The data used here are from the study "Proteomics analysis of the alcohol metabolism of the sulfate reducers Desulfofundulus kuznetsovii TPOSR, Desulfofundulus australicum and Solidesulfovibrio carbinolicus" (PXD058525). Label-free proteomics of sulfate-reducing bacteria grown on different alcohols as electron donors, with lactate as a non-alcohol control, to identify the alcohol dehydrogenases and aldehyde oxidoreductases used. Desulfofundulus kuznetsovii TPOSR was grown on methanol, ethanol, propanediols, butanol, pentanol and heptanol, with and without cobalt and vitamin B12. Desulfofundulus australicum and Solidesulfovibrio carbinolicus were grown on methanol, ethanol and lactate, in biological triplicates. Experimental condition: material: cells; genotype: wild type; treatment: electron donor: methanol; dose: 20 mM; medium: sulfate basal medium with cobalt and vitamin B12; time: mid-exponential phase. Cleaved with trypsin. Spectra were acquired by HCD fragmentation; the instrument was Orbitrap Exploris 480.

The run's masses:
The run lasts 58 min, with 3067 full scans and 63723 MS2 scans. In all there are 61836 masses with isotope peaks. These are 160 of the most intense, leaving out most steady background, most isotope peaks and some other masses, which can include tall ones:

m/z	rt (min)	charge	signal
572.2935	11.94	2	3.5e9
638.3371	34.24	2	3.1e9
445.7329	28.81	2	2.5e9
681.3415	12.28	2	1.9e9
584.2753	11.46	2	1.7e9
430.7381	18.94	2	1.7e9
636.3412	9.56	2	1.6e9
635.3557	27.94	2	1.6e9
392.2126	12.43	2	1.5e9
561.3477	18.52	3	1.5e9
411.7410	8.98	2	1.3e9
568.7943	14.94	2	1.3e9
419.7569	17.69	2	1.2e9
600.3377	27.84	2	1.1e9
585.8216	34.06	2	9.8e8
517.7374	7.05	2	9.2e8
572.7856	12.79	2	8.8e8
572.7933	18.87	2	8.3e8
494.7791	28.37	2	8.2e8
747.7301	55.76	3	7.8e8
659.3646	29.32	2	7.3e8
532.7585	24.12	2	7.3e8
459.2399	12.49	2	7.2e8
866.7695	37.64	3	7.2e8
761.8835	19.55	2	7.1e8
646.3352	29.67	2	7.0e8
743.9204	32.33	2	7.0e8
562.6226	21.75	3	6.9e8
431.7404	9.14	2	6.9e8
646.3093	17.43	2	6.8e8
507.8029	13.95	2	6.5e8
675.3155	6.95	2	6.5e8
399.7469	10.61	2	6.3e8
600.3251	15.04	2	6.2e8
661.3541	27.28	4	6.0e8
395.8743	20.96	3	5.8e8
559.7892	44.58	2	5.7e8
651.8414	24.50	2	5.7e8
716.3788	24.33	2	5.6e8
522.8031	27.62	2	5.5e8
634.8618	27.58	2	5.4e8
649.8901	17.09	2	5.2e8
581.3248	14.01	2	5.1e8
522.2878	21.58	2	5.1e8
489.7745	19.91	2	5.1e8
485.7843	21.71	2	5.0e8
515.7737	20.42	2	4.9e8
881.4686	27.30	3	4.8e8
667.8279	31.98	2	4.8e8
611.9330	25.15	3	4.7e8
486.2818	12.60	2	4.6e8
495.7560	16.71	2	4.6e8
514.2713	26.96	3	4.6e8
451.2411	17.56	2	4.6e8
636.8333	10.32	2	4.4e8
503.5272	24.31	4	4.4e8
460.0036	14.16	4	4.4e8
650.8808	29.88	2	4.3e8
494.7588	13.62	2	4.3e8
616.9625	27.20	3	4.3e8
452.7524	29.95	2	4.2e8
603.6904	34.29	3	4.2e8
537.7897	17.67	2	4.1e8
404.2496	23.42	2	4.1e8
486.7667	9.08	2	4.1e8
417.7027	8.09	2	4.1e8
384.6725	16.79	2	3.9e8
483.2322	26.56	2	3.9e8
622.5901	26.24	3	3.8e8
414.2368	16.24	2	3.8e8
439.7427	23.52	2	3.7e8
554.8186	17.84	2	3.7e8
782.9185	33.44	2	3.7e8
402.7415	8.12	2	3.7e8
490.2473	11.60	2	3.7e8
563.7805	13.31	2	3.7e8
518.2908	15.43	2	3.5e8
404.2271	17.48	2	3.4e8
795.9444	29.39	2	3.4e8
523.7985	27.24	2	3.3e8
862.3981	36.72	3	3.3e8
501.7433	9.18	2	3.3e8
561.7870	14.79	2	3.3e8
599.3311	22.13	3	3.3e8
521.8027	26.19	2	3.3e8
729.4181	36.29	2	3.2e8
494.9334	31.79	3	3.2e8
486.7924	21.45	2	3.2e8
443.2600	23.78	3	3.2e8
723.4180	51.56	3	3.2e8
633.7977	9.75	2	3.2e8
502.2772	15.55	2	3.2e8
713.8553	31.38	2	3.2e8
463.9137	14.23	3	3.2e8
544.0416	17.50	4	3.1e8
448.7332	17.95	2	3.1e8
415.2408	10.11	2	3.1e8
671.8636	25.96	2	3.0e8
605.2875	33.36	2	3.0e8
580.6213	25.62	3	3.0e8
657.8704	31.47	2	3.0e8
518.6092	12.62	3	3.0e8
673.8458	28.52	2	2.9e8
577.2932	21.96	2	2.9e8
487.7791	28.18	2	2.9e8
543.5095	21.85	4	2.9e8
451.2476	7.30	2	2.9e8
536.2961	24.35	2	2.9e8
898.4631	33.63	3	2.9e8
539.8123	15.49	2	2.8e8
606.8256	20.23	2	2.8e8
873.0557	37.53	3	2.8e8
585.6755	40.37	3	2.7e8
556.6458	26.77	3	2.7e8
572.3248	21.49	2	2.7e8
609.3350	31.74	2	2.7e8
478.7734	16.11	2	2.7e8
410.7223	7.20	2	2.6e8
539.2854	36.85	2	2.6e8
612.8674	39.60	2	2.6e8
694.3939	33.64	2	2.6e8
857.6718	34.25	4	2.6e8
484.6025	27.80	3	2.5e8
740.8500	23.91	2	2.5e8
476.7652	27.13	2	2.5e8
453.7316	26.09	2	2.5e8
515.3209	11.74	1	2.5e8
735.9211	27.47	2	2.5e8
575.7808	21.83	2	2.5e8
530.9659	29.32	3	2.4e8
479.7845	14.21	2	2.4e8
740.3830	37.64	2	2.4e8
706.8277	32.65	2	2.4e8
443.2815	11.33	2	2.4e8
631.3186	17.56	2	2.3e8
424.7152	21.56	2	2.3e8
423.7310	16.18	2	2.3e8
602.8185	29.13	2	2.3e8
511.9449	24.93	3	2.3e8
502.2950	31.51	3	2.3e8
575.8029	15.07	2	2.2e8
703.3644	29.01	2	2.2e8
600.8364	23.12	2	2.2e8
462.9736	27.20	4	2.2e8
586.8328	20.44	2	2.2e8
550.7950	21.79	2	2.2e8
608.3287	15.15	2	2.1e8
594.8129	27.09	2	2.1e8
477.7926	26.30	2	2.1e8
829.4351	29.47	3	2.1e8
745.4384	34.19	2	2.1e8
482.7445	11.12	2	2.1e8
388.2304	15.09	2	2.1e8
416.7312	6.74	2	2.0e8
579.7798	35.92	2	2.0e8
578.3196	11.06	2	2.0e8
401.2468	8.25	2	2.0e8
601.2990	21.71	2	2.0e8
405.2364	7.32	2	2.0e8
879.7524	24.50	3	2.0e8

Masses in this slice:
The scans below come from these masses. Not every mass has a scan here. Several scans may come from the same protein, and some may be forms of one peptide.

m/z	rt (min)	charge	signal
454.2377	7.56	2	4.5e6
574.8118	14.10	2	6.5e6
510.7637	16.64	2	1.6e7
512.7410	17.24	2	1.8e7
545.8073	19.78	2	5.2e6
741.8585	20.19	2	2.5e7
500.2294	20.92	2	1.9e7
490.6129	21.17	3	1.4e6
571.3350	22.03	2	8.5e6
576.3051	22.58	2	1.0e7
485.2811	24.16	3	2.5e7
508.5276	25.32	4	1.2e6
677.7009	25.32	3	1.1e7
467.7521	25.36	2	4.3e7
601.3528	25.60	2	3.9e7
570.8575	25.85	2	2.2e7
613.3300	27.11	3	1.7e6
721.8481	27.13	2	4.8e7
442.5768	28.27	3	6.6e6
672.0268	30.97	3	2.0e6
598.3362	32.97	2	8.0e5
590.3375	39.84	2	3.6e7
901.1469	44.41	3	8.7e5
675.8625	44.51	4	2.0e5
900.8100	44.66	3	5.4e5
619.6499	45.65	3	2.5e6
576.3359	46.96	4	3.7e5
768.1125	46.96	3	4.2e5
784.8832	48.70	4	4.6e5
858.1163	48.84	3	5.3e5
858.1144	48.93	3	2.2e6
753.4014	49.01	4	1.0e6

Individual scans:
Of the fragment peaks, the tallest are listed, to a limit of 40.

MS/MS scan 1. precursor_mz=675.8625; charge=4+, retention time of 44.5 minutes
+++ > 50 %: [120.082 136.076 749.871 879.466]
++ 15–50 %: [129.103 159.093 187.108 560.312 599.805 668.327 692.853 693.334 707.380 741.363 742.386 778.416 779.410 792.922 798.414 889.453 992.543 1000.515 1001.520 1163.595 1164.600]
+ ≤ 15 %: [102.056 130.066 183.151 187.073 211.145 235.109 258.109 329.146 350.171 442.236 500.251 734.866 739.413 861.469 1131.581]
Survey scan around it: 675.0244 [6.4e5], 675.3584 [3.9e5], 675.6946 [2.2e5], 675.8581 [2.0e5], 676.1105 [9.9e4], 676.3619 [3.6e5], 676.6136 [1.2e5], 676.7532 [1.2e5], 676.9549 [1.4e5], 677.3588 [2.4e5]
Assignment: KKYDLSFSTGAWNPLLTAFDVQAK (confidence 90%)
Peak annotations:
  120.08 imm(F)
  129.10 b2²⁺
  136.08 imm(Y)
  159.09 imm(W)
  183.15 int PL-CO
  211.15 int PL
  235.11 int SF
  500.25 b13³⁺
  560.31 y5
  599.81 b11²⁺
  692.85 b12²⁺
  707.38 y6
  741.36 b13-NH3²⁺
  749.87 b13²⁺
  778.42 y7
  798.41 b14²⁺
  861.47 y8-H2O
  879.47 y8
  992.54 y9

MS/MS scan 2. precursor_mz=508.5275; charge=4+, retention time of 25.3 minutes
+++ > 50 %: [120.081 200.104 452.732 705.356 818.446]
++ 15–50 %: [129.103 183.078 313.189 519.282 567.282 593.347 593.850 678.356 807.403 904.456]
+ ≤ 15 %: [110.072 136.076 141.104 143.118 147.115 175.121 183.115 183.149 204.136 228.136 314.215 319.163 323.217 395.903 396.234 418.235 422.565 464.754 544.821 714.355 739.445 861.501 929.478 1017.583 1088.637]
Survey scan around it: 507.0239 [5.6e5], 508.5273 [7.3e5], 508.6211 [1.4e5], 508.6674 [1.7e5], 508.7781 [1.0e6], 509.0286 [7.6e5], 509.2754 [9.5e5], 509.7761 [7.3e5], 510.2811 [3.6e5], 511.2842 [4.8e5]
Assignment: QVLEDFNPAGVTDEKLKK (confidence 90%)
Peak annotations:
  120.08 imm(F)
  129.10 y1-H2O
  147.12 y1
  228.14 b2
  314.22 y5-H2O²⁺
  323.22 y5²⁺
  395.90 y11³⁺
  396.23 y11³⁺ isotope
  544.82 y10²⁺
  567.28 b5-H2O
  593.35 y11²⁺
  593.85 y11²⁺ isotope
  714.36 b6-H2O
  861.50 y7
  1017.58 y9
  1088.64 y10

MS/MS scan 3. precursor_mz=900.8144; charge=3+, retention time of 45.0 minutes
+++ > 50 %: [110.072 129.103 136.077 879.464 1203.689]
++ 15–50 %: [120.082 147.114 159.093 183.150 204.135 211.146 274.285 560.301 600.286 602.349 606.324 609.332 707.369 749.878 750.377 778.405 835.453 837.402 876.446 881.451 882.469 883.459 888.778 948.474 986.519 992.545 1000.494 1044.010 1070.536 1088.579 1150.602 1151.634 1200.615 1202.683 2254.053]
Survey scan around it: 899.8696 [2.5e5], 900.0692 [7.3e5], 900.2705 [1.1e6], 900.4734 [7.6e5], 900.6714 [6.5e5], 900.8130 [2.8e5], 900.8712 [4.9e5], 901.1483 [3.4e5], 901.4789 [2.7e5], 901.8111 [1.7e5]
The same neutral mass as scan 1, at another charge and at about the same time. Recurring here: that scan's b2²⁺, b13²⁺, y5, y6, y7, y8 and y9.
Assignment: KKYDLSFSTGAWNPLLTAFDVQAK (confidence 90%)
Peak annotations:
  120.08 imm(F)
  129.10 b2²⁺
  136.08 imm(Y)
  147.11 y1
  159.09 imm(W)
  183.15 int PL-CO
  211.15 int PL
  560.30 y5
  707.37 y6
  749.88 b13²⁺
  750.38 b13²⁺ isotope
  778.41 y7
  879.46 y8
  882.47 b7
  992.55 y9
  1070.54 b9
  1088.58 y10-NH3
  1202.68 y11

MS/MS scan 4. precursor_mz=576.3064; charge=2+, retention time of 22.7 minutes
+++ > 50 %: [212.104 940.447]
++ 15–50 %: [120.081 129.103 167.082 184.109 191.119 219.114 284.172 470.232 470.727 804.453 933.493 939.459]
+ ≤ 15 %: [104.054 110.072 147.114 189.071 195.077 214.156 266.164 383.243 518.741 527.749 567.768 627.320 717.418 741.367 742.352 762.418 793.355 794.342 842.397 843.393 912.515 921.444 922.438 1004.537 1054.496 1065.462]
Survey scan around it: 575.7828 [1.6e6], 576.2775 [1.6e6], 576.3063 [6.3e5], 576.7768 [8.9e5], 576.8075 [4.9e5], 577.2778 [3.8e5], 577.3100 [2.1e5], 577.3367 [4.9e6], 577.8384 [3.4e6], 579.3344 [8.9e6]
Assignment: FAESSLELQK (confidence 99%)
Peak annotations:
  120.08 imm(F)
  129.10 y1-H2O
  147.11 y1
  191.12 a2
  219.11 b2
  717.42 y6
  804.45 y7
  933.49 y8
  1004.54 y9

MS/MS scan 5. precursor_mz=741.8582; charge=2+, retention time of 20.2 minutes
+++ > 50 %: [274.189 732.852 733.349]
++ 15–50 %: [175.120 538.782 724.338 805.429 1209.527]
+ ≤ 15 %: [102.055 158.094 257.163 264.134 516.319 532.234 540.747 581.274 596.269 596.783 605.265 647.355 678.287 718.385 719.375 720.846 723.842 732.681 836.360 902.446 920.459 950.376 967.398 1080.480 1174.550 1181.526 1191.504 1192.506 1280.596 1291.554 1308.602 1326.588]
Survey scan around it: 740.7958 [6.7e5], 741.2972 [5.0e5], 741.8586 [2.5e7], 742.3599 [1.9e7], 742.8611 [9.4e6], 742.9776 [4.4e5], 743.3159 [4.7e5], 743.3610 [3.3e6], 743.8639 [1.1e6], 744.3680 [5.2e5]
Assignment: QYDRDSAMLEVR (confidence 99%)
Peak annotations:
  102.06 imm(E)
  158.09 y1-NH3
  175.12 y1
  257.16 y2-NH3
  264.13 a2
  274.19 y2
  516.32 y4
  532.23 b9-NH3²⁺
  538.78 y9²⁺
  540.75 b9²⁺
  596.27 b10-H2O²⁺
  605.27 b10²⁺
  647.36 y5
  678.29 b5
  718.39 y6
  732.85 parent-H2O²⁺
  733.35 parent-NH3²⁺
  805.43 y7
  836.36 b7
  902.45 y8-H2O
  920.46 y8
  950.38 b8-NH3
  967.40 b8
  1080.48 b9
  1174.55 y10-NH3
  1181.53 a10
  1191.50 b10-H2O
  1192.51 b10-NH3
  1209.53 b10
  1280.60 a11
  1291.55 b11-NH3
  1308.60 b11

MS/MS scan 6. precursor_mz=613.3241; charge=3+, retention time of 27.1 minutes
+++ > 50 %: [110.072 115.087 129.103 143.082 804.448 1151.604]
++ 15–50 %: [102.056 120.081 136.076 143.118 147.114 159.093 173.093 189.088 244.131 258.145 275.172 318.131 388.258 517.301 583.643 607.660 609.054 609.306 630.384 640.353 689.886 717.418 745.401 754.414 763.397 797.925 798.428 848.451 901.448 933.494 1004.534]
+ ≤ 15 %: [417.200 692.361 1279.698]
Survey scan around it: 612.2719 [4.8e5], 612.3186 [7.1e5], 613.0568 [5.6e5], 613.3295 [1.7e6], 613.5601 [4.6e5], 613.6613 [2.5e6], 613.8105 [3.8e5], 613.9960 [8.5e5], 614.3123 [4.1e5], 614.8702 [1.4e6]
Compared with scan 4, the neutral mass is about 686.35 Da heavier. Recurring here: that scan's y1, y6, y7, y8 and y9.
Assignment: AATSEVKFAESSLELQK (confidence 99%)
Peak annotations:
  102.06 imm(E)
  115.09 a2
  120.08 imm(F)
  129.10 y1-H2O
  143.08 b2
  147.11 y1
  173.09 int AT
  189.09 int TS
  244.13 b3
  258.15 y2-NH3
  275.17 y2
  318.13 int TSE
  388.26 y3
  417.20 int TSEV
  517.30 y4
  630.38 y5
  640.35 y11²⁺
  689.89 y12²⁺
  717.42 y6
  745.40 y13-H2O²⁺
  754.41 y13²⁺
  797.93 y14²⁺
  798.43 y14²⁺ isotope
  804.45 y7
  848.45 y15²⁺
  933.49 y8
  1004.53 y9
  1151.60 y10
  1279.70 y11

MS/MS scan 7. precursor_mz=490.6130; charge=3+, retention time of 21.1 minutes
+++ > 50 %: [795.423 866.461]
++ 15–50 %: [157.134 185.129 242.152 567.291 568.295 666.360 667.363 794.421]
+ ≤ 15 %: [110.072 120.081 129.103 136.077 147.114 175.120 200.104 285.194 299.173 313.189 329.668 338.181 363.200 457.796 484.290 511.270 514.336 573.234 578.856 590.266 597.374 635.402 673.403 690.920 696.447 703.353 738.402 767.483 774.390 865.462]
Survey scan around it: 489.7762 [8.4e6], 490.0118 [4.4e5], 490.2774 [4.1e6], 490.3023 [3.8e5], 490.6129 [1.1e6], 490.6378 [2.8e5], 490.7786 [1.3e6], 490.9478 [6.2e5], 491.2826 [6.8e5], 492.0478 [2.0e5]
Assignment: KEM[+15.9949]ANIAVLSHLK (confidence 90%)
Peak annotations:
  110.07 imm(H)
  129.10 y1-H2O
  147.11 y1
  484.29 y4
  573.23 b5-NH3
  590.27 b5
  597.37 y5
  696.45 y6
  703.35 b6
  767.48 y7
  774.39 b7
Further peaks fit a co-eluting peptide: IAGAVGFSTR (2+), giving y1 175.12, b2 185.13, b3 242.15, b4 313.19, y3 363.20, y5 567.29, y6 666.36, y8 794.42, y9 865.46

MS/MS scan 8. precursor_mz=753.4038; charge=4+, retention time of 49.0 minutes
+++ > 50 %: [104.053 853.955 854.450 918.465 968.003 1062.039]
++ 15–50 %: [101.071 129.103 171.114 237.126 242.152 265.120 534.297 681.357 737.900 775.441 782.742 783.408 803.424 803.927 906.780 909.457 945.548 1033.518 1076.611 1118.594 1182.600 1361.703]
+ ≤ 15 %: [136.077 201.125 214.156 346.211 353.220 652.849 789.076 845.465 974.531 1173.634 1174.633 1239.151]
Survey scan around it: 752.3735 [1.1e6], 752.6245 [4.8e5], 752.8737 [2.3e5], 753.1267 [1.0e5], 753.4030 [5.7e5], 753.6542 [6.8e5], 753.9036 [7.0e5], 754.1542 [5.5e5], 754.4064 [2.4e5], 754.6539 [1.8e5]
Assignment: LGVTYLQLGMVETMIGMAKEKEELAQK (confidence 99%)
Peak annotations:
  101.07 imm(Q)
  104.05 imm(M)
  129.10 y1-H2O
  136.08 imm(Y)
  171.11 b2
  201.13 int VT
  214.16 int LQ-CO
  237.13 int TY-CO
  242.15 int LQ
  265.12 int TY
  346.21 y3
  353.22 b4-H2O
  534.30 b5
  652.85 y11²⁺
  681.36 y12²⁺
  737.90 y13²⁺
  775.44 b7
  803.42 y14²⁺
  803.93 y14²⁺ isotope
  845.47 y7
  853.96 y15²⁺
  854.45 y15²⁺ isotope
  909.46 y16-H2O²⁺
  918.47 y16²⁺
  945.55 b9
  968.00 y17²⁺
  974.53 y8
  1033.52 y18²⁺
  1062.04 y19²⁺
  1118.59 y20²⁺
  1173.63 y10
  1174.63 y10 isotope
  1182.60 y21²⁺
  1239.15 y22²⁺
  1361.70 y12

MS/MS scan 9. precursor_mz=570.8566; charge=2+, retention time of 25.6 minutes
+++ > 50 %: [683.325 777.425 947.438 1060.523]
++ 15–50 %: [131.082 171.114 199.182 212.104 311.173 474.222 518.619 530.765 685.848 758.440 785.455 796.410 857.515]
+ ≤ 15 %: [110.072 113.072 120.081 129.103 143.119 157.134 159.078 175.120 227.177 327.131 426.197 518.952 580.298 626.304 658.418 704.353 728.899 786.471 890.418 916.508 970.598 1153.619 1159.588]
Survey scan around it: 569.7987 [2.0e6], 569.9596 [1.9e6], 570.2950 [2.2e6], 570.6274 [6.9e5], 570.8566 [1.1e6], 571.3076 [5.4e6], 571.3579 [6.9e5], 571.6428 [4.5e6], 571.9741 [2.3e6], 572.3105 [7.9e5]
Assignment: VALAQSPLLTK (confidence 90%)
Peak annotations:
  129.10 y1-H2O
  143.12 a2
  171.11 b2
  658.42 y6
  786.47 y7
  857.52 y8
  970.60 y9
Further peaks fit a co-eluting peptide: ILDPNVLGGEHYGTAR (3+), giving y1 175.12, b2 227.18, y6 704.35, y8 890.42, y9 947.44, y10 1060.52, y11 1159.59

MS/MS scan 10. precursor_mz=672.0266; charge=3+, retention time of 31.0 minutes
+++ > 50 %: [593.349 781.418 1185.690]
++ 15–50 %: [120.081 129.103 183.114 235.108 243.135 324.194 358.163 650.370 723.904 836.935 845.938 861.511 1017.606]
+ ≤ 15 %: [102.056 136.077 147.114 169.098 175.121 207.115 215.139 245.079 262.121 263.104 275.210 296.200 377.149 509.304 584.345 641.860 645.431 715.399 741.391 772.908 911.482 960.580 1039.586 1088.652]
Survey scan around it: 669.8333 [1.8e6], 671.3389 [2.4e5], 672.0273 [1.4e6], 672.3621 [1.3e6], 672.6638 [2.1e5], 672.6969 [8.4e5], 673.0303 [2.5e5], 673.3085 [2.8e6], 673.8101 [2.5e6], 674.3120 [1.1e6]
Compared with scan 2, the neutral mass is about 17.02 Da lighter. Recurring here: that scan's y1, y7, y9 and y11²⁺.
Assignment: [-17.0265]-QVLEDFNPAGVTDEKLKK (confidence 99%)
Peak annotations:
  102.06 imm(E)
  120.08 imm(F)
  129.10 y1-H2O
  147.11 y1
  169.10 int PA
  183.11 a2
  215.14 int LE-CO
  235.11 int DF-CO
  243.14 int LE
  245.08 int ED
  262.12 int FN
  263.10 int DF
  275.21 y2
  296.20 a3
  324.19 b3
  358.16 int LED
  377.15 int DFN
  509.30 y9²⁺
  584.35 y11-H2O²⁺
  593.35 y11²⁺
  641.86 y12-NH3²⁺
  645.43 y5
  650.37 y12²⁺
  715.40 y13-NH3²⁺
  723.90 y13²⁺
  772.91 y14-NH3²⁺
  781.42 y14²⁺
  836.94 y15-H2O²⁺
  845.94 y15²⁺
  861.51 y7
  960.58 y8
  1017.61 y9
  1185.69 y11

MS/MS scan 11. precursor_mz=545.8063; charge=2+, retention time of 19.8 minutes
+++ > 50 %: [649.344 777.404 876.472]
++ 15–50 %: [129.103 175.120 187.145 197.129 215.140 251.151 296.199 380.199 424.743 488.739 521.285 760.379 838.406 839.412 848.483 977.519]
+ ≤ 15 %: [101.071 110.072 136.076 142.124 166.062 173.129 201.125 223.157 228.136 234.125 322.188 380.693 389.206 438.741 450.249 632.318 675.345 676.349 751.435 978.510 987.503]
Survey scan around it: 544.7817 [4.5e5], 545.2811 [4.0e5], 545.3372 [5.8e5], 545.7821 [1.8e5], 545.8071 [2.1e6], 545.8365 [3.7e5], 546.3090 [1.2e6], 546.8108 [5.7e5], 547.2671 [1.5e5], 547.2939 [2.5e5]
Assignment: LTVQQAQFR (confidence 99%)
Peak annotations:
  101.07 imm(Q)
  173.13 int TV-CO
  175.12 y1
  187.15 a2
  197.13 b2-H2O
  201.13 int TV
  215.14 b2
  228.14 int VQ
  296.20 b3-H2O
  322.19 y2
  380.69 y6-NH3²⁺
  389.21 y6²⁺
  438.74 y7²⁺
  450.25 y3
  521.29 y4
  632.32 y5-NH3
  649.34 y5
  760.38 y6-NH3
  777.40 y6
  876.47 y7
  977.52 y8

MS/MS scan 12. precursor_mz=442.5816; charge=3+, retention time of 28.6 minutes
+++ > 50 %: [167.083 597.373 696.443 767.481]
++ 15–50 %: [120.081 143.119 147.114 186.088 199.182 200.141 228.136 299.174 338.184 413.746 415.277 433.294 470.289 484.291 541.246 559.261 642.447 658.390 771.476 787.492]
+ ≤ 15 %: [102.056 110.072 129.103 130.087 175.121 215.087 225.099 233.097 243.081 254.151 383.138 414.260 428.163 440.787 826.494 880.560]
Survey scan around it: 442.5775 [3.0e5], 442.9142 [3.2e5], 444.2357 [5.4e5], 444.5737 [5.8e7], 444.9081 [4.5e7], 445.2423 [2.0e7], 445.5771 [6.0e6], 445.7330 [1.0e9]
Compared with scan 7, the neutral mass is about 144.09 Da lighter. The peaks in common include scan 7's y1, y4, y5, y6 and y7. Shifted by that mass: that scan's b6 to 559.26 (b5 here).
Assignment: EMANIAVLSHLK (confidence 99%)
Peak annotations:
  102.06 a1
  110.07 imm(H)
  129.10 y1-H2O
  130.09 y1-NH3
  147.11 y1
  186.09 int AN
  200.14 int NI-CO
  225.10 int SH
  228.14 int NI
  233.10 a2
  243.08 b2-H2O
  299.17 int ANI
  338.18 int LSH
  428.16 b4-H2O
  440.79 y8²⁺
  484.29 y4
  541.25 b5-H2O
  559.26 b5
  597.37 y5
  696.44 y6
  767.48 y7
  880.56 y8

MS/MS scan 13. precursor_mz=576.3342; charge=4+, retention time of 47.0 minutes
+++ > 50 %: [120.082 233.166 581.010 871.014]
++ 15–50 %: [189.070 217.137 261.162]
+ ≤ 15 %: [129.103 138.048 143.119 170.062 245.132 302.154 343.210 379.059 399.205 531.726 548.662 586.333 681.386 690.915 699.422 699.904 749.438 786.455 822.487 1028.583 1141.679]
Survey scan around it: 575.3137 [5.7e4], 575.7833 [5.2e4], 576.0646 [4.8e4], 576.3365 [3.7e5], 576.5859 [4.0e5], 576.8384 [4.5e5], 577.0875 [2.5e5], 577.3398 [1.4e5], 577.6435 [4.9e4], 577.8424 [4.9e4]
Assignment: FIMGIPFVQKIELSLKDAPR (confidence 90%)
Peak annotations:
  120.08 imm(F)
  189.07 int MG
  217.14 int IM-CO
  233.17 a2
  245.13 int IM
  261.16 b2
  302.15 int IMG
  343.21 y3
  548.66 y14³⁺
  581.01 y15³⁺
  586.33 y5
  681.39 y18³⁺
  699.42 y6
  786.46 y7
  822.49 y14²⁺
  871.01 y15²⁺
  1028.58 y9
  1141.68 y10

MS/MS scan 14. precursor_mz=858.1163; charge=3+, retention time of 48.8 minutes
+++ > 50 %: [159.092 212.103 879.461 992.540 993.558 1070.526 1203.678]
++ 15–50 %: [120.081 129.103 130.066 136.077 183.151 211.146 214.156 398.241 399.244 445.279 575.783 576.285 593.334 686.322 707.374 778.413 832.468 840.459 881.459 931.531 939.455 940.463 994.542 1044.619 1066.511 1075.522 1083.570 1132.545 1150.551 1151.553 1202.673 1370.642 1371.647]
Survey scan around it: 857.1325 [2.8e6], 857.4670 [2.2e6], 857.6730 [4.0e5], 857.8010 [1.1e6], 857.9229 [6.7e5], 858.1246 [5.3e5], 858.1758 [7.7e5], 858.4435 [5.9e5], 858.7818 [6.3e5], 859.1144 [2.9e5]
Against scan 1, the neutral mass is about 128.09 Da lighter. The peaks in common include that scan's y6, y7, y8 and y9.
Assignment: KYDLSFSTGAWNPLLTAFDVQAK (confidence 90%)
Peak annotations:
  120.08 imm(F)
  129.10 y1-H2O
  136.08 imm(Y)
  159.09 imm(W)
  183.15 int PL-CO
  211.15 int PL
  212.10 int NP
  445.28 y4
  593.33 y11-NH3²⁺
  707.37 y6
  778.41 y7
  879.46 y8
  992.54 y9
  1070.53 b10
  1083.57 y20²⁺
  1202.67 y11
  1370.64 b12
  1371.65 b12 isotope

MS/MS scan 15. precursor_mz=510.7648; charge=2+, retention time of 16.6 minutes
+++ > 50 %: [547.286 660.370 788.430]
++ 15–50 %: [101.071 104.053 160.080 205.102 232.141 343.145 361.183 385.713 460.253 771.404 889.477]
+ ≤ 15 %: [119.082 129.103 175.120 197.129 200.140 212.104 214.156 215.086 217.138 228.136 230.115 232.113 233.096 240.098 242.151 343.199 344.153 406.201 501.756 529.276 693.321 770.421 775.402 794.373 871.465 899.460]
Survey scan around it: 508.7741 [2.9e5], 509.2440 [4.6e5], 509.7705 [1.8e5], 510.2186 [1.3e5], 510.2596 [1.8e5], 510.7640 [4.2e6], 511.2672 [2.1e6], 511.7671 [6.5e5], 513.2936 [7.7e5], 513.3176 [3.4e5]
Assignment: MTQLSVEGR (confidence 99%)
Peak annotations:
  101.07 imm(Q)
  104.05 imm(M)
  175.12 y1
  205.10 a2
  212.10 int TQ-H2O
  214.16 int QL-CO
  215.09 b2-H2O
  230.12 int TQ
  232.14 y2
  233.10 b2
  242.15 int QL
  343.15 b3-H2O
  343.20 int TQL
  361.18 y3
  385.71 y7-H2O²⁺
  460.25 y4
  501.76 parent-H2O²⁺
  529.28 y5-H2O
  547.29 y5
  660.37 y6
  770.42 y7-H2O
  771.40 y7-NH3
  788.43 y7
  871.47 y8-H2O
  889.48 y8

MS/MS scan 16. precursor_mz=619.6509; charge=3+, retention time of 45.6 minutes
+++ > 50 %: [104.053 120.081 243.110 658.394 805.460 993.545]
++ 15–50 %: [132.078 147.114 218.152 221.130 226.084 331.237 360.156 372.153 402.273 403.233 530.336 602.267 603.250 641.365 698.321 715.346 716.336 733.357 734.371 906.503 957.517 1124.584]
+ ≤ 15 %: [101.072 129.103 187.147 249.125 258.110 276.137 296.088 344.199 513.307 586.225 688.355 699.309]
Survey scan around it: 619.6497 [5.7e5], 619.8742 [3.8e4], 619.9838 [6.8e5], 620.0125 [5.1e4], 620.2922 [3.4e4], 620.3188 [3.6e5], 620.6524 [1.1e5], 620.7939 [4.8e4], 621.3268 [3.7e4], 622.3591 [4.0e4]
Assignment: NQEFTLMSTFQQALAK (confidence 99%)
Peak annotations:
  101.07 imm(Q)
  104.05 imm(M)
  120.08 imm(F)
  129.10 y1-H2O
  147.11 y1
  218.15 y2
  221.13 int FT-CO
  226.08 b2-NH3
  243.11 b2
  249.13 int FT
  258.11 int QE
  276.14 int FQ
  331.24 y3
  372.15 b3
  402.27 y4
  403.23 y7²⁺
  513.31 y5-NH3
  530.34 y5
  602.27 b5-H2O
  603.25 b5-NH3
  641.37 y6-NH3
  658.39 y6
  715.35 b6-H2O
  716.34 b6-NH3
  733.36 b6
  805.46 y7
  906.50 y8
  993.55 y9
  1124.58 y10

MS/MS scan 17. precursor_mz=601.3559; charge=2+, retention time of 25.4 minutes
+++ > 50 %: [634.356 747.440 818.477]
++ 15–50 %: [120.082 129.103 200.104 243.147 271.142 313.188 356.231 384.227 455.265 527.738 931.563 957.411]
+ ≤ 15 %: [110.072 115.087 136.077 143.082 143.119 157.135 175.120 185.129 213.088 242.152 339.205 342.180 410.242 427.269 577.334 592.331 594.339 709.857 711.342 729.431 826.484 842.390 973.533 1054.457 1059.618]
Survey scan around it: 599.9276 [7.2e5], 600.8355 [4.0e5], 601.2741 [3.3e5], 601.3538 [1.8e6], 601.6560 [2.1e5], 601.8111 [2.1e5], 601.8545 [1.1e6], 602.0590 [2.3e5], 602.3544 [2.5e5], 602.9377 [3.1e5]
Assignment: AAGALALGSTTLR (confidence 99%)
Peak annotations:
  115.09 a2
  143.08 b2
  157.14 int AL-CO
  175.12 y1
  185.13 int AL
  200.10 b3
  242.15 int GAL
  243.15 a4
  271.14 b4
  313.19 int AGAL
  356.23 a5
  384.23 b5
  427.27 a6
  455.27 b6
  577.33 y5
  634.36 y6
  729.43 y7-H2O
  747.44 y7
  818.48 y8
  931.56 y9
  1059.62 y11

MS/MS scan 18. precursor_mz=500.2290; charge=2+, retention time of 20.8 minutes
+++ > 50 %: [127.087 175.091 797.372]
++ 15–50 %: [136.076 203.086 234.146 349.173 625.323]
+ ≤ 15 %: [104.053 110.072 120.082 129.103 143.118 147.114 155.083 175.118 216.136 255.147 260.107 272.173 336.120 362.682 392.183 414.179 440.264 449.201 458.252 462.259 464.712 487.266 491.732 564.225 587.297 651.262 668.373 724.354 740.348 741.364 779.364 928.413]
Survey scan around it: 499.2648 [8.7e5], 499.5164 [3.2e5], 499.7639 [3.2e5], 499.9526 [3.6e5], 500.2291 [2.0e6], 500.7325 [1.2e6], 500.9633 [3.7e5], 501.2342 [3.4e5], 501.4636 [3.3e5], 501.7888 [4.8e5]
Assignment: AMGDYLDSK (confidence 99%)
Peak annotations:
  104.05 imm(M)
  129.10 y1-H2O
  136.08 imm(Y)
  147.11 y1
  175.09 a2
  203.09 b2
  216.14 y2-H2O
  234.15 y2
  260.11 b3
  336.12 int GDY
  349.17 y3
  392.18 int DYL
  462.26 y4
  464.71 y8²⁺
  625.32 y5
  740.35 y6
  779.36 y7-H2O
  797.37 y7
  928.41 y8

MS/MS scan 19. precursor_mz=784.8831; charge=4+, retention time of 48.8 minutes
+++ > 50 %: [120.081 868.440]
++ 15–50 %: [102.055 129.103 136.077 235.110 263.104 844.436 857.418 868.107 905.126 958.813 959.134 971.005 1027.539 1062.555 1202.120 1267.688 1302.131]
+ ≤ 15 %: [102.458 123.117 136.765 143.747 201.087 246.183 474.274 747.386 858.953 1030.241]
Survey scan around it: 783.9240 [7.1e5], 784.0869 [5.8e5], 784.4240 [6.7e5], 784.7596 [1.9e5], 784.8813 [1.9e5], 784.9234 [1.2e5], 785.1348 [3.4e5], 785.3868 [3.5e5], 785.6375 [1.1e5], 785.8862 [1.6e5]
Assignment: FDSGQAEYDAIVKAMGDYLDSKQNMLVK (confidence 60%)
Peak annotations:
  102.06 imm(E)
  120.08 imm(F)
  129.10 y1-H2O
  136.08 imm(Y)
  201.09 int AE
  235.11 a2
  246.18 y2
  263.10 b2
  474.27 y8²⁺
  868.11 y23³⁺
  958.81 y26³⁺

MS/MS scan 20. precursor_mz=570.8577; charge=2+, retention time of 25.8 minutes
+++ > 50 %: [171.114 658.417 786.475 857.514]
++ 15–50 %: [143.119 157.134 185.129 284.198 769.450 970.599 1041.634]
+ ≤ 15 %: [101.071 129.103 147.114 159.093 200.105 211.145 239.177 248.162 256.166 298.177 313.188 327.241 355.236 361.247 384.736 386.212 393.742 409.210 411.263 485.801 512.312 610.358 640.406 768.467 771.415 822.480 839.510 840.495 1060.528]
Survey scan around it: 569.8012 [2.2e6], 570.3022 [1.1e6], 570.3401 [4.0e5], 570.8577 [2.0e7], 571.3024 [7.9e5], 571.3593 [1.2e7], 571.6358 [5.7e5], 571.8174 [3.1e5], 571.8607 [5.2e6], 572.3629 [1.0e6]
Same precursor as scan 9 and at about the same time. Shared peaks include scan 9's b2, y6, y7, y8 and y9.
Assignment: VALAQSPLLTK (confidence 99%)
Peak annotations:
  101.07 imm(Q)
  129.10 y1-H2O
  143.12 a2
  147.11 y1
  157.13 int AL-CO
  171.11 b2
  185.13 int AL
  200.11 int AQ
  211.15 int PL
  248.16 y2
  256.17 int ALA
  284.20 b3
  298.18 int SPL
  313.19 int LAQ
  327.24 a4
  355.24 b4
  361.25 y3
  384.74 y7-H2O²⁺
  393.74 y7²⁺
  411.26 int SPLL
  485.80 y9²⁺
  512.31 y10-H2O²⁺
  640.41 y6-H2O
  658.42 y6
  768.47 y7-H2O
  769.45 y7-NH3
  786.48 y7
  839.51 y8-H2O
  840.50 y8-NH3
  857.51 y8
  970.60 y9
  1041.63 y10

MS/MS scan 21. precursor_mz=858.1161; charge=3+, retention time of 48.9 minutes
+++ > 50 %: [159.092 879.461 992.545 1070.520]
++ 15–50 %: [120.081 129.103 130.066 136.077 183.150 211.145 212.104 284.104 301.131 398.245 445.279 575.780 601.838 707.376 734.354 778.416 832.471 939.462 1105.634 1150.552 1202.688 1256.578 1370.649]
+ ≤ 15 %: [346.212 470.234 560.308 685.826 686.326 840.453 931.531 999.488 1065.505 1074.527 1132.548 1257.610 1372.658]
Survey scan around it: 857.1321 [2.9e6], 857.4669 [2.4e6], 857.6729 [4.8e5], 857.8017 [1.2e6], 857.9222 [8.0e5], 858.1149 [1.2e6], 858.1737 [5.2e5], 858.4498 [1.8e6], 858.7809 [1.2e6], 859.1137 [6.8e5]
Same precursor as scan 14 and at about the same time. The peaks in common include scan 14's b10, b12, y4, y6, y7, y8, y9 and y11.
Assignment: KYDLSFSTGAWNPLLTAFDVQAK (confidence 99%)
Peak annotations:
  120.08 imm(F)
  129.10 y1-H2O
  136.08 imm(Y)
  159.09 imm(W)
  183.15 int PL-CO
  211.15 int PL
  212.10 int NP
  301.13 int WN
  346.21 y3
  445.28 y4
  560.31 y5
  685.83 b12²⁺
  686.33 b12²⁺ isotope
  707.38 y6
  734.35 b13²⁺
  778.42 y7
  879.46 y8
  992.55 y9
  999.49 b9
  1070.52 b10
  1105.63 y10
  1202.69 y11
  1370.65 b12

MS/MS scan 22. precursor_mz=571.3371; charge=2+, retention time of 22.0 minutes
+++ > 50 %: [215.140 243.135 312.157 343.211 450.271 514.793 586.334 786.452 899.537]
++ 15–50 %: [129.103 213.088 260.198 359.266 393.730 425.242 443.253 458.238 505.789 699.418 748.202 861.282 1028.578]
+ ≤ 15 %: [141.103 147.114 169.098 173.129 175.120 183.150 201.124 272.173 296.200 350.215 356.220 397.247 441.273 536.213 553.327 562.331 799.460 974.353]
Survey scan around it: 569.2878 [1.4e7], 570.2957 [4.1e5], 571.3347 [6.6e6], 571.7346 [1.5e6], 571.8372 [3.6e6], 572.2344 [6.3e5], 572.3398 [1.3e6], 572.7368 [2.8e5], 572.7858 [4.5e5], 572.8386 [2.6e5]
Against scan 13, this peptide measures about 1160.65 Da lighter. Shared peaks include that scan's y3, y5, y6, y7 and y9.
Assignment: IELSLKDAPR (confidence 99%)
Peak annotations:
  141.10 int AP-CO
  169.10 int AP
  173.13 int LS-CO
  175.12 y1
  201.12 int LS
  215.14 a2
  243.14 b2
  272.17 y2
  343.21 y3
  350.22 y6²⁺
  356.22 b3
  393.73 y7²⁺
  425.24 b4-H2O
  443.25 b4
  450.27 y8²⁺
  458.24 y4
  505.79 y9-H2O²⁺
  514.79 y9²⁺
  562.33 parent-H2O²⁺
  586.33 y5
  699.42 y6
  786.45 y7
  799.46 b7
  899.54 y8
  1028.58 y9

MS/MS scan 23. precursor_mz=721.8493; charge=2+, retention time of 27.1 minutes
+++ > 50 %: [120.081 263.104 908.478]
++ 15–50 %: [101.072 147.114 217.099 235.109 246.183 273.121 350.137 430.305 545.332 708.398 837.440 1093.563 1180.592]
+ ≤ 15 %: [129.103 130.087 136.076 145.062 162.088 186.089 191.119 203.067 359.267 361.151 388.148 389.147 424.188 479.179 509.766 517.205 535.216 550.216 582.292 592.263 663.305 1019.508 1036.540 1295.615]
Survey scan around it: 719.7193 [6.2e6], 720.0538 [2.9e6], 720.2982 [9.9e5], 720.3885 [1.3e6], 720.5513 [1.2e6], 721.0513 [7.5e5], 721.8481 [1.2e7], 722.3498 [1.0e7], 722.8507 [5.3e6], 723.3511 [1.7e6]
Assignment: FDSGQAEYDAIVK (confidence 99%)
Peak annotations:
  101.07 imm(Q)
  120.08 imm(F)
  129.10 y1-H2O
  130.09 y1-NH3
  136.08 imm(Y)
  145.06 int SG
  147.11 y1
  186.09 int GQ
  203.07 int DS
  235.11 a2
  246.18 y2
  263.10 b2
  273.12 int SGQ
  350.14 b3
  359.27 y3
  388.15 int DSGQ
  389.15 b4-H2O
  430.31 y4
  479.18 int AEYD
  509.77 y9-H2O²⁺
  517.21 b5-H2O
  535.22 b5
  545.33 y5
  582.29 y11-NH3²⁺
  708.40 y6
  837.44 y7
  908.48 y8
  1019.51 y9-NH3
  1036.54 y9
  1093.56 y10
  1180.59 y11
  1295.62 y12

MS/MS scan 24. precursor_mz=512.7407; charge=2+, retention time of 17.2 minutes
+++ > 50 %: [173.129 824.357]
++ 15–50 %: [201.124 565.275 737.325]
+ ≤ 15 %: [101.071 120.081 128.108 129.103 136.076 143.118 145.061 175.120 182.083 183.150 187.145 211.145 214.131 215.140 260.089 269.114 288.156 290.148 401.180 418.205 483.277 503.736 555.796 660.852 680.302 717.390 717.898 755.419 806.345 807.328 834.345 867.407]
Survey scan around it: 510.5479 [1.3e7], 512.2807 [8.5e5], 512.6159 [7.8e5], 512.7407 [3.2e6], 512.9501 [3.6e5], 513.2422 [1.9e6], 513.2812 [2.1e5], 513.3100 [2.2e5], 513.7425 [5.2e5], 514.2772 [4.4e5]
Assignment: SISGDFQDR (confidence 99%)
Peak annotations:
  101.07 imm(Q)
  120.08 imm(F)
  145.06 int SG
  173.13 a2
  175.12 y1
  201.12 b2
  260.09 int SGD
  288.16 b3
  290.15 y2
  401.18 y3-NH3
  418.21 y3
  503.74 parent-H2O²⁺
  565.28 y4
  680.30 y5
  737.33 y6
  806.35 y7-H2O
  807.33 y7-NH3
  824.36 y7

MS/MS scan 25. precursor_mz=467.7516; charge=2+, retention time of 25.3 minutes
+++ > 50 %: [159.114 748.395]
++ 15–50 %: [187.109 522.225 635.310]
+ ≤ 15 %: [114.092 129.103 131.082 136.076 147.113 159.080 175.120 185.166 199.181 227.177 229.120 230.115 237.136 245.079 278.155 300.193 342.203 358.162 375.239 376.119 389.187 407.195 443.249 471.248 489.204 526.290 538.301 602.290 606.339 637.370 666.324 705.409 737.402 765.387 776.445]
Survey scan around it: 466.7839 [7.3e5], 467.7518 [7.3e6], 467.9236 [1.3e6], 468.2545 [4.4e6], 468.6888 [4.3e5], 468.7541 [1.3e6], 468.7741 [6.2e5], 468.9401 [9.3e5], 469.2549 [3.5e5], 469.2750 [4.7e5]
Assignment: SVLLDEMK (confidence 99%)
Peak annotations:
  129.10 y1-H2O
  147.11 y1
  159.11 a2
  187.11 b2
  199.18 int LL-CO
  227.18 int LL
  229.12 int LD
  245.08 int DE
  278.16 y2
  300.19 b3
  342.20 int LLD
  358.16 int LDE
  376.12 int DEM
  389.19 y3-H2O
  407.20 y3
  471.25 int LLDE
  489.20 int LDEM
  522.23 y4
  635.31 y5
  748.40 y6
Further peaks fit a co-eluting peptide: HVGLSGDVVYTVR (3+), giving y1 175.12, b2 237.14, y3 375.24, y4 538.30, y5 637.37, b7 666.32

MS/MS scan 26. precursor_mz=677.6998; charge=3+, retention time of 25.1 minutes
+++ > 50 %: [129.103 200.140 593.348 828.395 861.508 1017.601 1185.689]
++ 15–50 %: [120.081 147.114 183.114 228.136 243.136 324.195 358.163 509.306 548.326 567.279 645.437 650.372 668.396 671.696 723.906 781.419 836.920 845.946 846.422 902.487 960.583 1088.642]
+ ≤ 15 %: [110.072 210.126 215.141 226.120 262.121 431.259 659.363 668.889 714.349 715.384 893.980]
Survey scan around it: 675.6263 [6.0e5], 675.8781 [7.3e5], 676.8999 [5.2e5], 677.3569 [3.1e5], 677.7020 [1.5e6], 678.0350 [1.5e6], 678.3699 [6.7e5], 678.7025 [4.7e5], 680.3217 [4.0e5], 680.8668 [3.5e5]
Same neutral mass as scan 2, at another charge and at about the same time. Recurring here: scan 2's b2, y1, y7, y9, y10 and y11²⁺.
Assignment: QVLEDFNPAGVTDEKLKK (confidence 99%)
Peak annotations:
  120.08 imm(F)
  129.10 y1-H2O
  147.11 y1
  200.14 a2
  210.13 b2-H2O
  215.14 int LE-CO
  226.12 int PAG
  228.14 b2
  243.14 int LE
  262.12 int FN
  324.20 b3-NH3
  358.16 int LED
  431.26 y7²⁺
  509.31 y9²⁺
  567.28 b5-H2O
  593.35 y11²⁺
  645.44 y5
  650.37 y12²⁺
  671.70 parent-H2O³⁺
  714.35 b6-H2O
  715.38 y13-NH3²⁺
  723.91 y13²⁺
  781.42 y14²⁺
  828.40 b7-H2O
  845.95 y15²⁺
  861.51 y7
  893.98 y16-NH3²⁺
  902.49 y16²⁺
  960.58 y8
  1017.60 y9
  1088.64 y10
  1185.69 y11

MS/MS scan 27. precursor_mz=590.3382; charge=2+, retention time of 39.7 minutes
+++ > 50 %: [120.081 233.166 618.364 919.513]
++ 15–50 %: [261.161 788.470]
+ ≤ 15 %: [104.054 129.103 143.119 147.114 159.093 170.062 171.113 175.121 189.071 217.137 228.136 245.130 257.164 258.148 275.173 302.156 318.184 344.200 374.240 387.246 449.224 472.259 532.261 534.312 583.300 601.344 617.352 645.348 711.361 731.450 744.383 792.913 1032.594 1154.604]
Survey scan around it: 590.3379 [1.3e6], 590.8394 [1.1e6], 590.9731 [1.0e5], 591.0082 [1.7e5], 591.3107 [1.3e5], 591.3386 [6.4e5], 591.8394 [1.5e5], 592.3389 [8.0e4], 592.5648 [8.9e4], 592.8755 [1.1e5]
Assignment: FIMGIPFVQK (confidence 99%)
Peak annotations:
  104.05 imm(M)
  120.08 imm(F)
  129.10 y1-H2O
  143.12 int GI-CO
  147.11 y1
  171.11 int GI
  189.07 int MG
  228.14 int VQ
  233.17 a2
  245.13 int PF
  257.16 y2-H2O
  258.15 y2-NH3
  261.16 b2
  275.17 y2
  302.16 int IMG
  344.20 int PFV
  374.24 y3
  449.22 b4
  472.26 int PFVQ
  618.36 y5
  731.45 y6
  788.47 y7
  919.51 y8
  1032.59 y9

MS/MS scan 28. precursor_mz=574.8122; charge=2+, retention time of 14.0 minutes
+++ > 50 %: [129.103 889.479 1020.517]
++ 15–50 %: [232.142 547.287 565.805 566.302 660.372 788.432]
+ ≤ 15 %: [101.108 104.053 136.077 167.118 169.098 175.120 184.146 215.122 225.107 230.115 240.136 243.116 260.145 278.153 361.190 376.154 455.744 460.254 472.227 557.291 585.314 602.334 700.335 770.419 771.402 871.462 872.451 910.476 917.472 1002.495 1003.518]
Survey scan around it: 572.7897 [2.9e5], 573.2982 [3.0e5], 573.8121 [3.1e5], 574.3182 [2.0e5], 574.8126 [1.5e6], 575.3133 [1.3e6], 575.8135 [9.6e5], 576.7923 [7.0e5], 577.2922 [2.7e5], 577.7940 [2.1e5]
Compared with scan 15, this peptide measures about 128.09 Da heavier. The peaks in common include that scan's y1, y2, y4, y5, y6 and y8. Moved by the same mass: scan 15's b2 to 361.19 (b3 here).
Assignment: KMTQLSVEGR (confidence 99%)
Peak annotations:
  101.11 a1
  104.05 imm(M)
  175.12 y1
  230.12 int TQ
  232.14 y2
  243.12 b2-NH3
  260.15 b2
  361.19 b3
  460.25 y4
  472.23 b4-NH3
  547.29 y5
  565.81 parent-H2O²⁺
  566.30 parent-NH3²⁺
  585.31 b5-NH3
  602.33 b5
  660.37 y6
  770.42 b7-H2O
  788.43 b7
  871.46 y8-H2O
  872.45 y8-NH3
  889.48 y8
  917.47 b8
  1020.52 y9

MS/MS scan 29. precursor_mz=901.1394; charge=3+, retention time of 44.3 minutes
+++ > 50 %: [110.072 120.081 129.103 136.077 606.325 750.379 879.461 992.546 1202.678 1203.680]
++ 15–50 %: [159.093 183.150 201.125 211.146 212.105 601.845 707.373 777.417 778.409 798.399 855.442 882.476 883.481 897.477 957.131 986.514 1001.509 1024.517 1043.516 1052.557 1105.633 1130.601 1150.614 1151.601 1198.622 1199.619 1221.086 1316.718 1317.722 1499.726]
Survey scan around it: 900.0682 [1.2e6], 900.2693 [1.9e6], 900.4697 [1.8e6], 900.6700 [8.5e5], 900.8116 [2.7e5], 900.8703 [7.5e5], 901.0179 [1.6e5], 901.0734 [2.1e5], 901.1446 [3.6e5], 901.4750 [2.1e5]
Relative to scan 3, the neutral mass is about 0.97 Da heavier. Shared peaks include that scan's b2²⁺, b7, y6, y7, y8, y9 and y11.
Assignment: KKYDLSFSTGAWN[+0.9840]PLLTAFDVQAK (confidence 85%)
Peak annotations:
  120.08 imm(F)
  129.10 b2²⁺
  136.08 imm(Y)
  159.09 imm(W)
  183.15 int PL-CO
  201.13 y2-NH3
  211.15 int PL
  601.85 y11²⁺
  707.37 y6
  778.41 y7
  855.44 b15²⁺
  879.46 y8
  882.48 b7
  883.48 b7 isotope
  992.55 y9
  1052.56 b9-H2O
  1105.63 y10
  1198.62 b11
  1199.62 b11 isotope
  1202.68 y11
  1203.68 y11 isotope
  1317.72 y12
  1499.73 b13

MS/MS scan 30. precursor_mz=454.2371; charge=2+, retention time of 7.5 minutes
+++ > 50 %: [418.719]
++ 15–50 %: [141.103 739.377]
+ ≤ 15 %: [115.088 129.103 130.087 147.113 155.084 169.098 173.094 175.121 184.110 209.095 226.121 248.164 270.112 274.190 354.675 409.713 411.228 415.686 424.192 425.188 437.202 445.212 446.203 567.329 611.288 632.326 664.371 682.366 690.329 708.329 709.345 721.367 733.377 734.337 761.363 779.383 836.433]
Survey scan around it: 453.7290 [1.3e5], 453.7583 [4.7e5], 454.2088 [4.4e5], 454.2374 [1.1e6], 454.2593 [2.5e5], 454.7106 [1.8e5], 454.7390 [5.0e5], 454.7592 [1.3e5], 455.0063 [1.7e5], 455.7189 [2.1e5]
Assignment: APGDRYTK (confidence 99%)
Peak annotations:
  129.10 y1-H2O
  130.09 y1-NH3
  141.10 a2
  147.11 y1
  155.08 int PG
  169.10 b2
  226.12 b3
  248.16 y2
  270.11 int PGD
  409.71 y7-H2O²⁺
  411.23 y3
  418.72 y7²⁺
  567.33 y4
  682.37 y5
  690.33 int PGDRYT
  721.37 y6-H2O
  739.38 y6
  761.36 b7
  836.43 y7

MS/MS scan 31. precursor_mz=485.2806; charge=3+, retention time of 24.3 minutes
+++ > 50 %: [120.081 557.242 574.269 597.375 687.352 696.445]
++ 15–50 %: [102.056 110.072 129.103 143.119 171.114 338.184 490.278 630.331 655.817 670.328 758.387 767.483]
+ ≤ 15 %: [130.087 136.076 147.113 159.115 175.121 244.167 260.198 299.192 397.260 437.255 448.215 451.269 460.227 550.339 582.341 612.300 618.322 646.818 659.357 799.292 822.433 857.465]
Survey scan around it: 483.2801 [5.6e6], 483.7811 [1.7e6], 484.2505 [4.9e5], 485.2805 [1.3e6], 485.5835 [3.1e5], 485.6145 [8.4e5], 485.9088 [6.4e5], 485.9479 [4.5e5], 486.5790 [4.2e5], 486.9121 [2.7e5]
Compared with scan 7, the neutral mass is about 16.00 Da lighter. Recurring here: that scan's y1, y5, y6 and y7. Moved by the same mass: scan 7's b5 to 574.27, b6 to 687.35, b7 to 758.39.
Assignment: KEMANIAVLSHLK (confidence 99%)
Peak annotations:
  102.06 imm(E)
  110.07 imm(H)
  129.10 y1-H2O
  130.09 y1-NH3
  143.12 int AV-CO
  147.11 y1
  171.11 int AV
  260.20 y2
  299.19 y5²⁺
  338.18 int LSH
  397.26 y3
  437.26 int VLSH
  451.27 int LSHL
  460.23 b4
  557.24 b5-NH3
  574.27 b5
  597.38 y5
  659.36 a6
  670.33 b6-NH3
  687.35 b6
  696.45 y6
  758.39 b7
  767.48 y7
  857.47 b8

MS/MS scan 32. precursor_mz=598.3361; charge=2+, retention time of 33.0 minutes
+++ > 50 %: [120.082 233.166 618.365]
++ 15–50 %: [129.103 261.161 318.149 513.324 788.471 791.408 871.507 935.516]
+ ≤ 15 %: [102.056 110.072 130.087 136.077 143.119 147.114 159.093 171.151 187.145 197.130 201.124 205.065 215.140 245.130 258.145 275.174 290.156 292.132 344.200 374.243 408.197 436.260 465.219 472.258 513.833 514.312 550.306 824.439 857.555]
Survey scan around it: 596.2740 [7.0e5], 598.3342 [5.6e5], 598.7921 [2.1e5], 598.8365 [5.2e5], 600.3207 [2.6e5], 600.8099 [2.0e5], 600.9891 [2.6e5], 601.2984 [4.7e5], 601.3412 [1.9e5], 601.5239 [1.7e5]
Compared with scan 27, this peptide measures about 16.00 Da heavier. Recurring here: that scan's b2, y1, y2, y3, y5 and y7. Moved by the same mass: that scan's b4 to 465.22, y8 to 935.52.
Assignment: FIM[+15.9949]GIPFVQK (confidence 99%)
Peak annotations:
  120.08 imm(F)
  129.10 y1-H2O
  130.09 y1-NH3
  147.11 y1
  205.07 int M[+15.9949]G
  233.17 a2
  245.13 int PF
  258.15 y2-NH3
  261.16 b2
  275.17 y2
  318.15 int IM[+15.9949]G
  344.20 b3-CH4SO
  374.24 y3
  408.20 b3
  465.22 b4
  472.26 int PFVQ
  618.37 y5
  788.47 y7
  871.51 y8-CH4SO
  935.52 y8

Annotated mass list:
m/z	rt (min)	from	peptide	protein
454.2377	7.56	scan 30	APGDRYTK	TolC family protein (A0A4P6HH02)
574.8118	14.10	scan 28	KMTQLSVEGR	TolC family protein (A0A4P6HH02)
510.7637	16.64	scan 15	MTQLSVEGR	TolC family protein (A0A4P6HH02)
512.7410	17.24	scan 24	SISGDFQDR	TolC family protein (A0A4P6HH02)
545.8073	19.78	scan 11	LTVQQAQFR	TolC family protein (A0A4P6HH02)
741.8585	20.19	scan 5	QYDRDSAMLEVR	TolC family protein (A0A4P6HH02)
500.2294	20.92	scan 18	AMGDYLDSK	TolC family protein (A0A4P6HH02)
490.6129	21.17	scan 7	KEM[+15.9949]ANIAVLSHLK	TolC family protein (A0A4P6HH02)
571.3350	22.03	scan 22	IELSLKDAPR	TolC family protein (A0A4P6HH02)
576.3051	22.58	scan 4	FAESSLELQK	TolC family protein (A0A4P6HH02)
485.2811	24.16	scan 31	KEMANIAVLSHLK	TolC family protein (A0A4P6HH02)
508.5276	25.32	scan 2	QVLEDFNPAGVTDEKLKK	TolC family protein (A0A4P6HH02)
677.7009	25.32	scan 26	QVLEDFNPAGVTDEKLKK	TolC family protein (A0A4P6HH02)
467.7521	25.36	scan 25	SVLLDEMK	TolC family protein (A0A4P6HH02)
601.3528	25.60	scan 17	AAGALALGSTTLR	TolC family protein (A0A4P6HH02)
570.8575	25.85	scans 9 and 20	VALAQSPLLTK	TolC family protein (A0A4P6HH02)
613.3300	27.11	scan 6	AATSEVKFAESSLELQK	TolC family protein (A0A4P6HH02)
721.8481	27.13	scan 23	FDSGQAEYDAIVK	TolC family protein (A0A4P6HH02)
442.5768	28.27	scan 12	EMANIAVLSHLK	TolC family protein (A0A4P6HH02)
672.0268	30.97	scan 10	[-17.0265]-QVLEDFNPAGVTDEKLKK	TolC family protein (A0A4P6HH02)
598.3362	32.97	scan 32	FIM[+15.9949]GIPFVQK	TolC family protein (A0A4P6HH02)
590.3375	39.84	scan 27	FIMGIPFVQK	TolC family protein (A0A4P6HH02)
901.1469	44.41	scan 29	KKYDLSFSTGAWN[+0.9840]PLLTAFDVQAK	TolC family protein (A0A4P6HH02)
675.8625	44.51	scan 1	KKYDLSFSTGAWNPLLTAFDVQAK	TolC family protein (A0A4P6HH02)
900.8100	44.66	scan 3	KKYDLSFSTGAWNPLLTAFDVQAK	TolC family protein (A0A4P6HH02)
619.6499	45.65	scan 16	NQEFTLMSTFQQALAK	TolC family protein (A0A4P6HH02)
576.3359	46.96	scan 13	FIMGIPFVQKIELSLKDAPR	TolC family protein (A0A4P6HH02)
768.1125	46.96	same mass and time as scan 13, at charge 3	FIMGIPFVQKIELSLKDAPR	TolC family protein (A0A4P6HH02)
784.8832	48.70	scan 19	FDSGQAEYDAIVKAMGDYLDSKQNMLVK (uncertain)	TolC family protein (A0A4P6HH02), if the peptide is right
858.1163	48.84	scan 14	KYDLSFSTGAWNPLLTAFDVQAK	TolC family protein (A0A4P6HH02)
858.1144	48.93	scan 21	KYDLSFSTGAWNPLLTAFDVQAK	TolC family protein (A0A4P6HH02)
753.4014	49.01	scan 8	LGVTYLQLGMVETMIGMAKEKEELAQK	TolC family protein (A0A4P6HH02)

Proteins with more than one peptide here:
- Scans 1, 2, 3, 4, 5, 6, 7, 8, 9, 10, 11, 12, 13, 14, 15, 16, 17, 18, 20, 21, 22, 23, 24, 25, 26, 27, 28, 29, 30, 31 and 32: 23 peptides of TolC family protein (C3Y92_01715, A0A4P6HH02, Solidesulfovibrio carbinolicus). These scans cover residues 45-52, 91-103, 114-124, 205-241, 250-276, 317-362, 442-467, 470-517 and 524-544 of its 554 residues. Scan 19 may belong here too.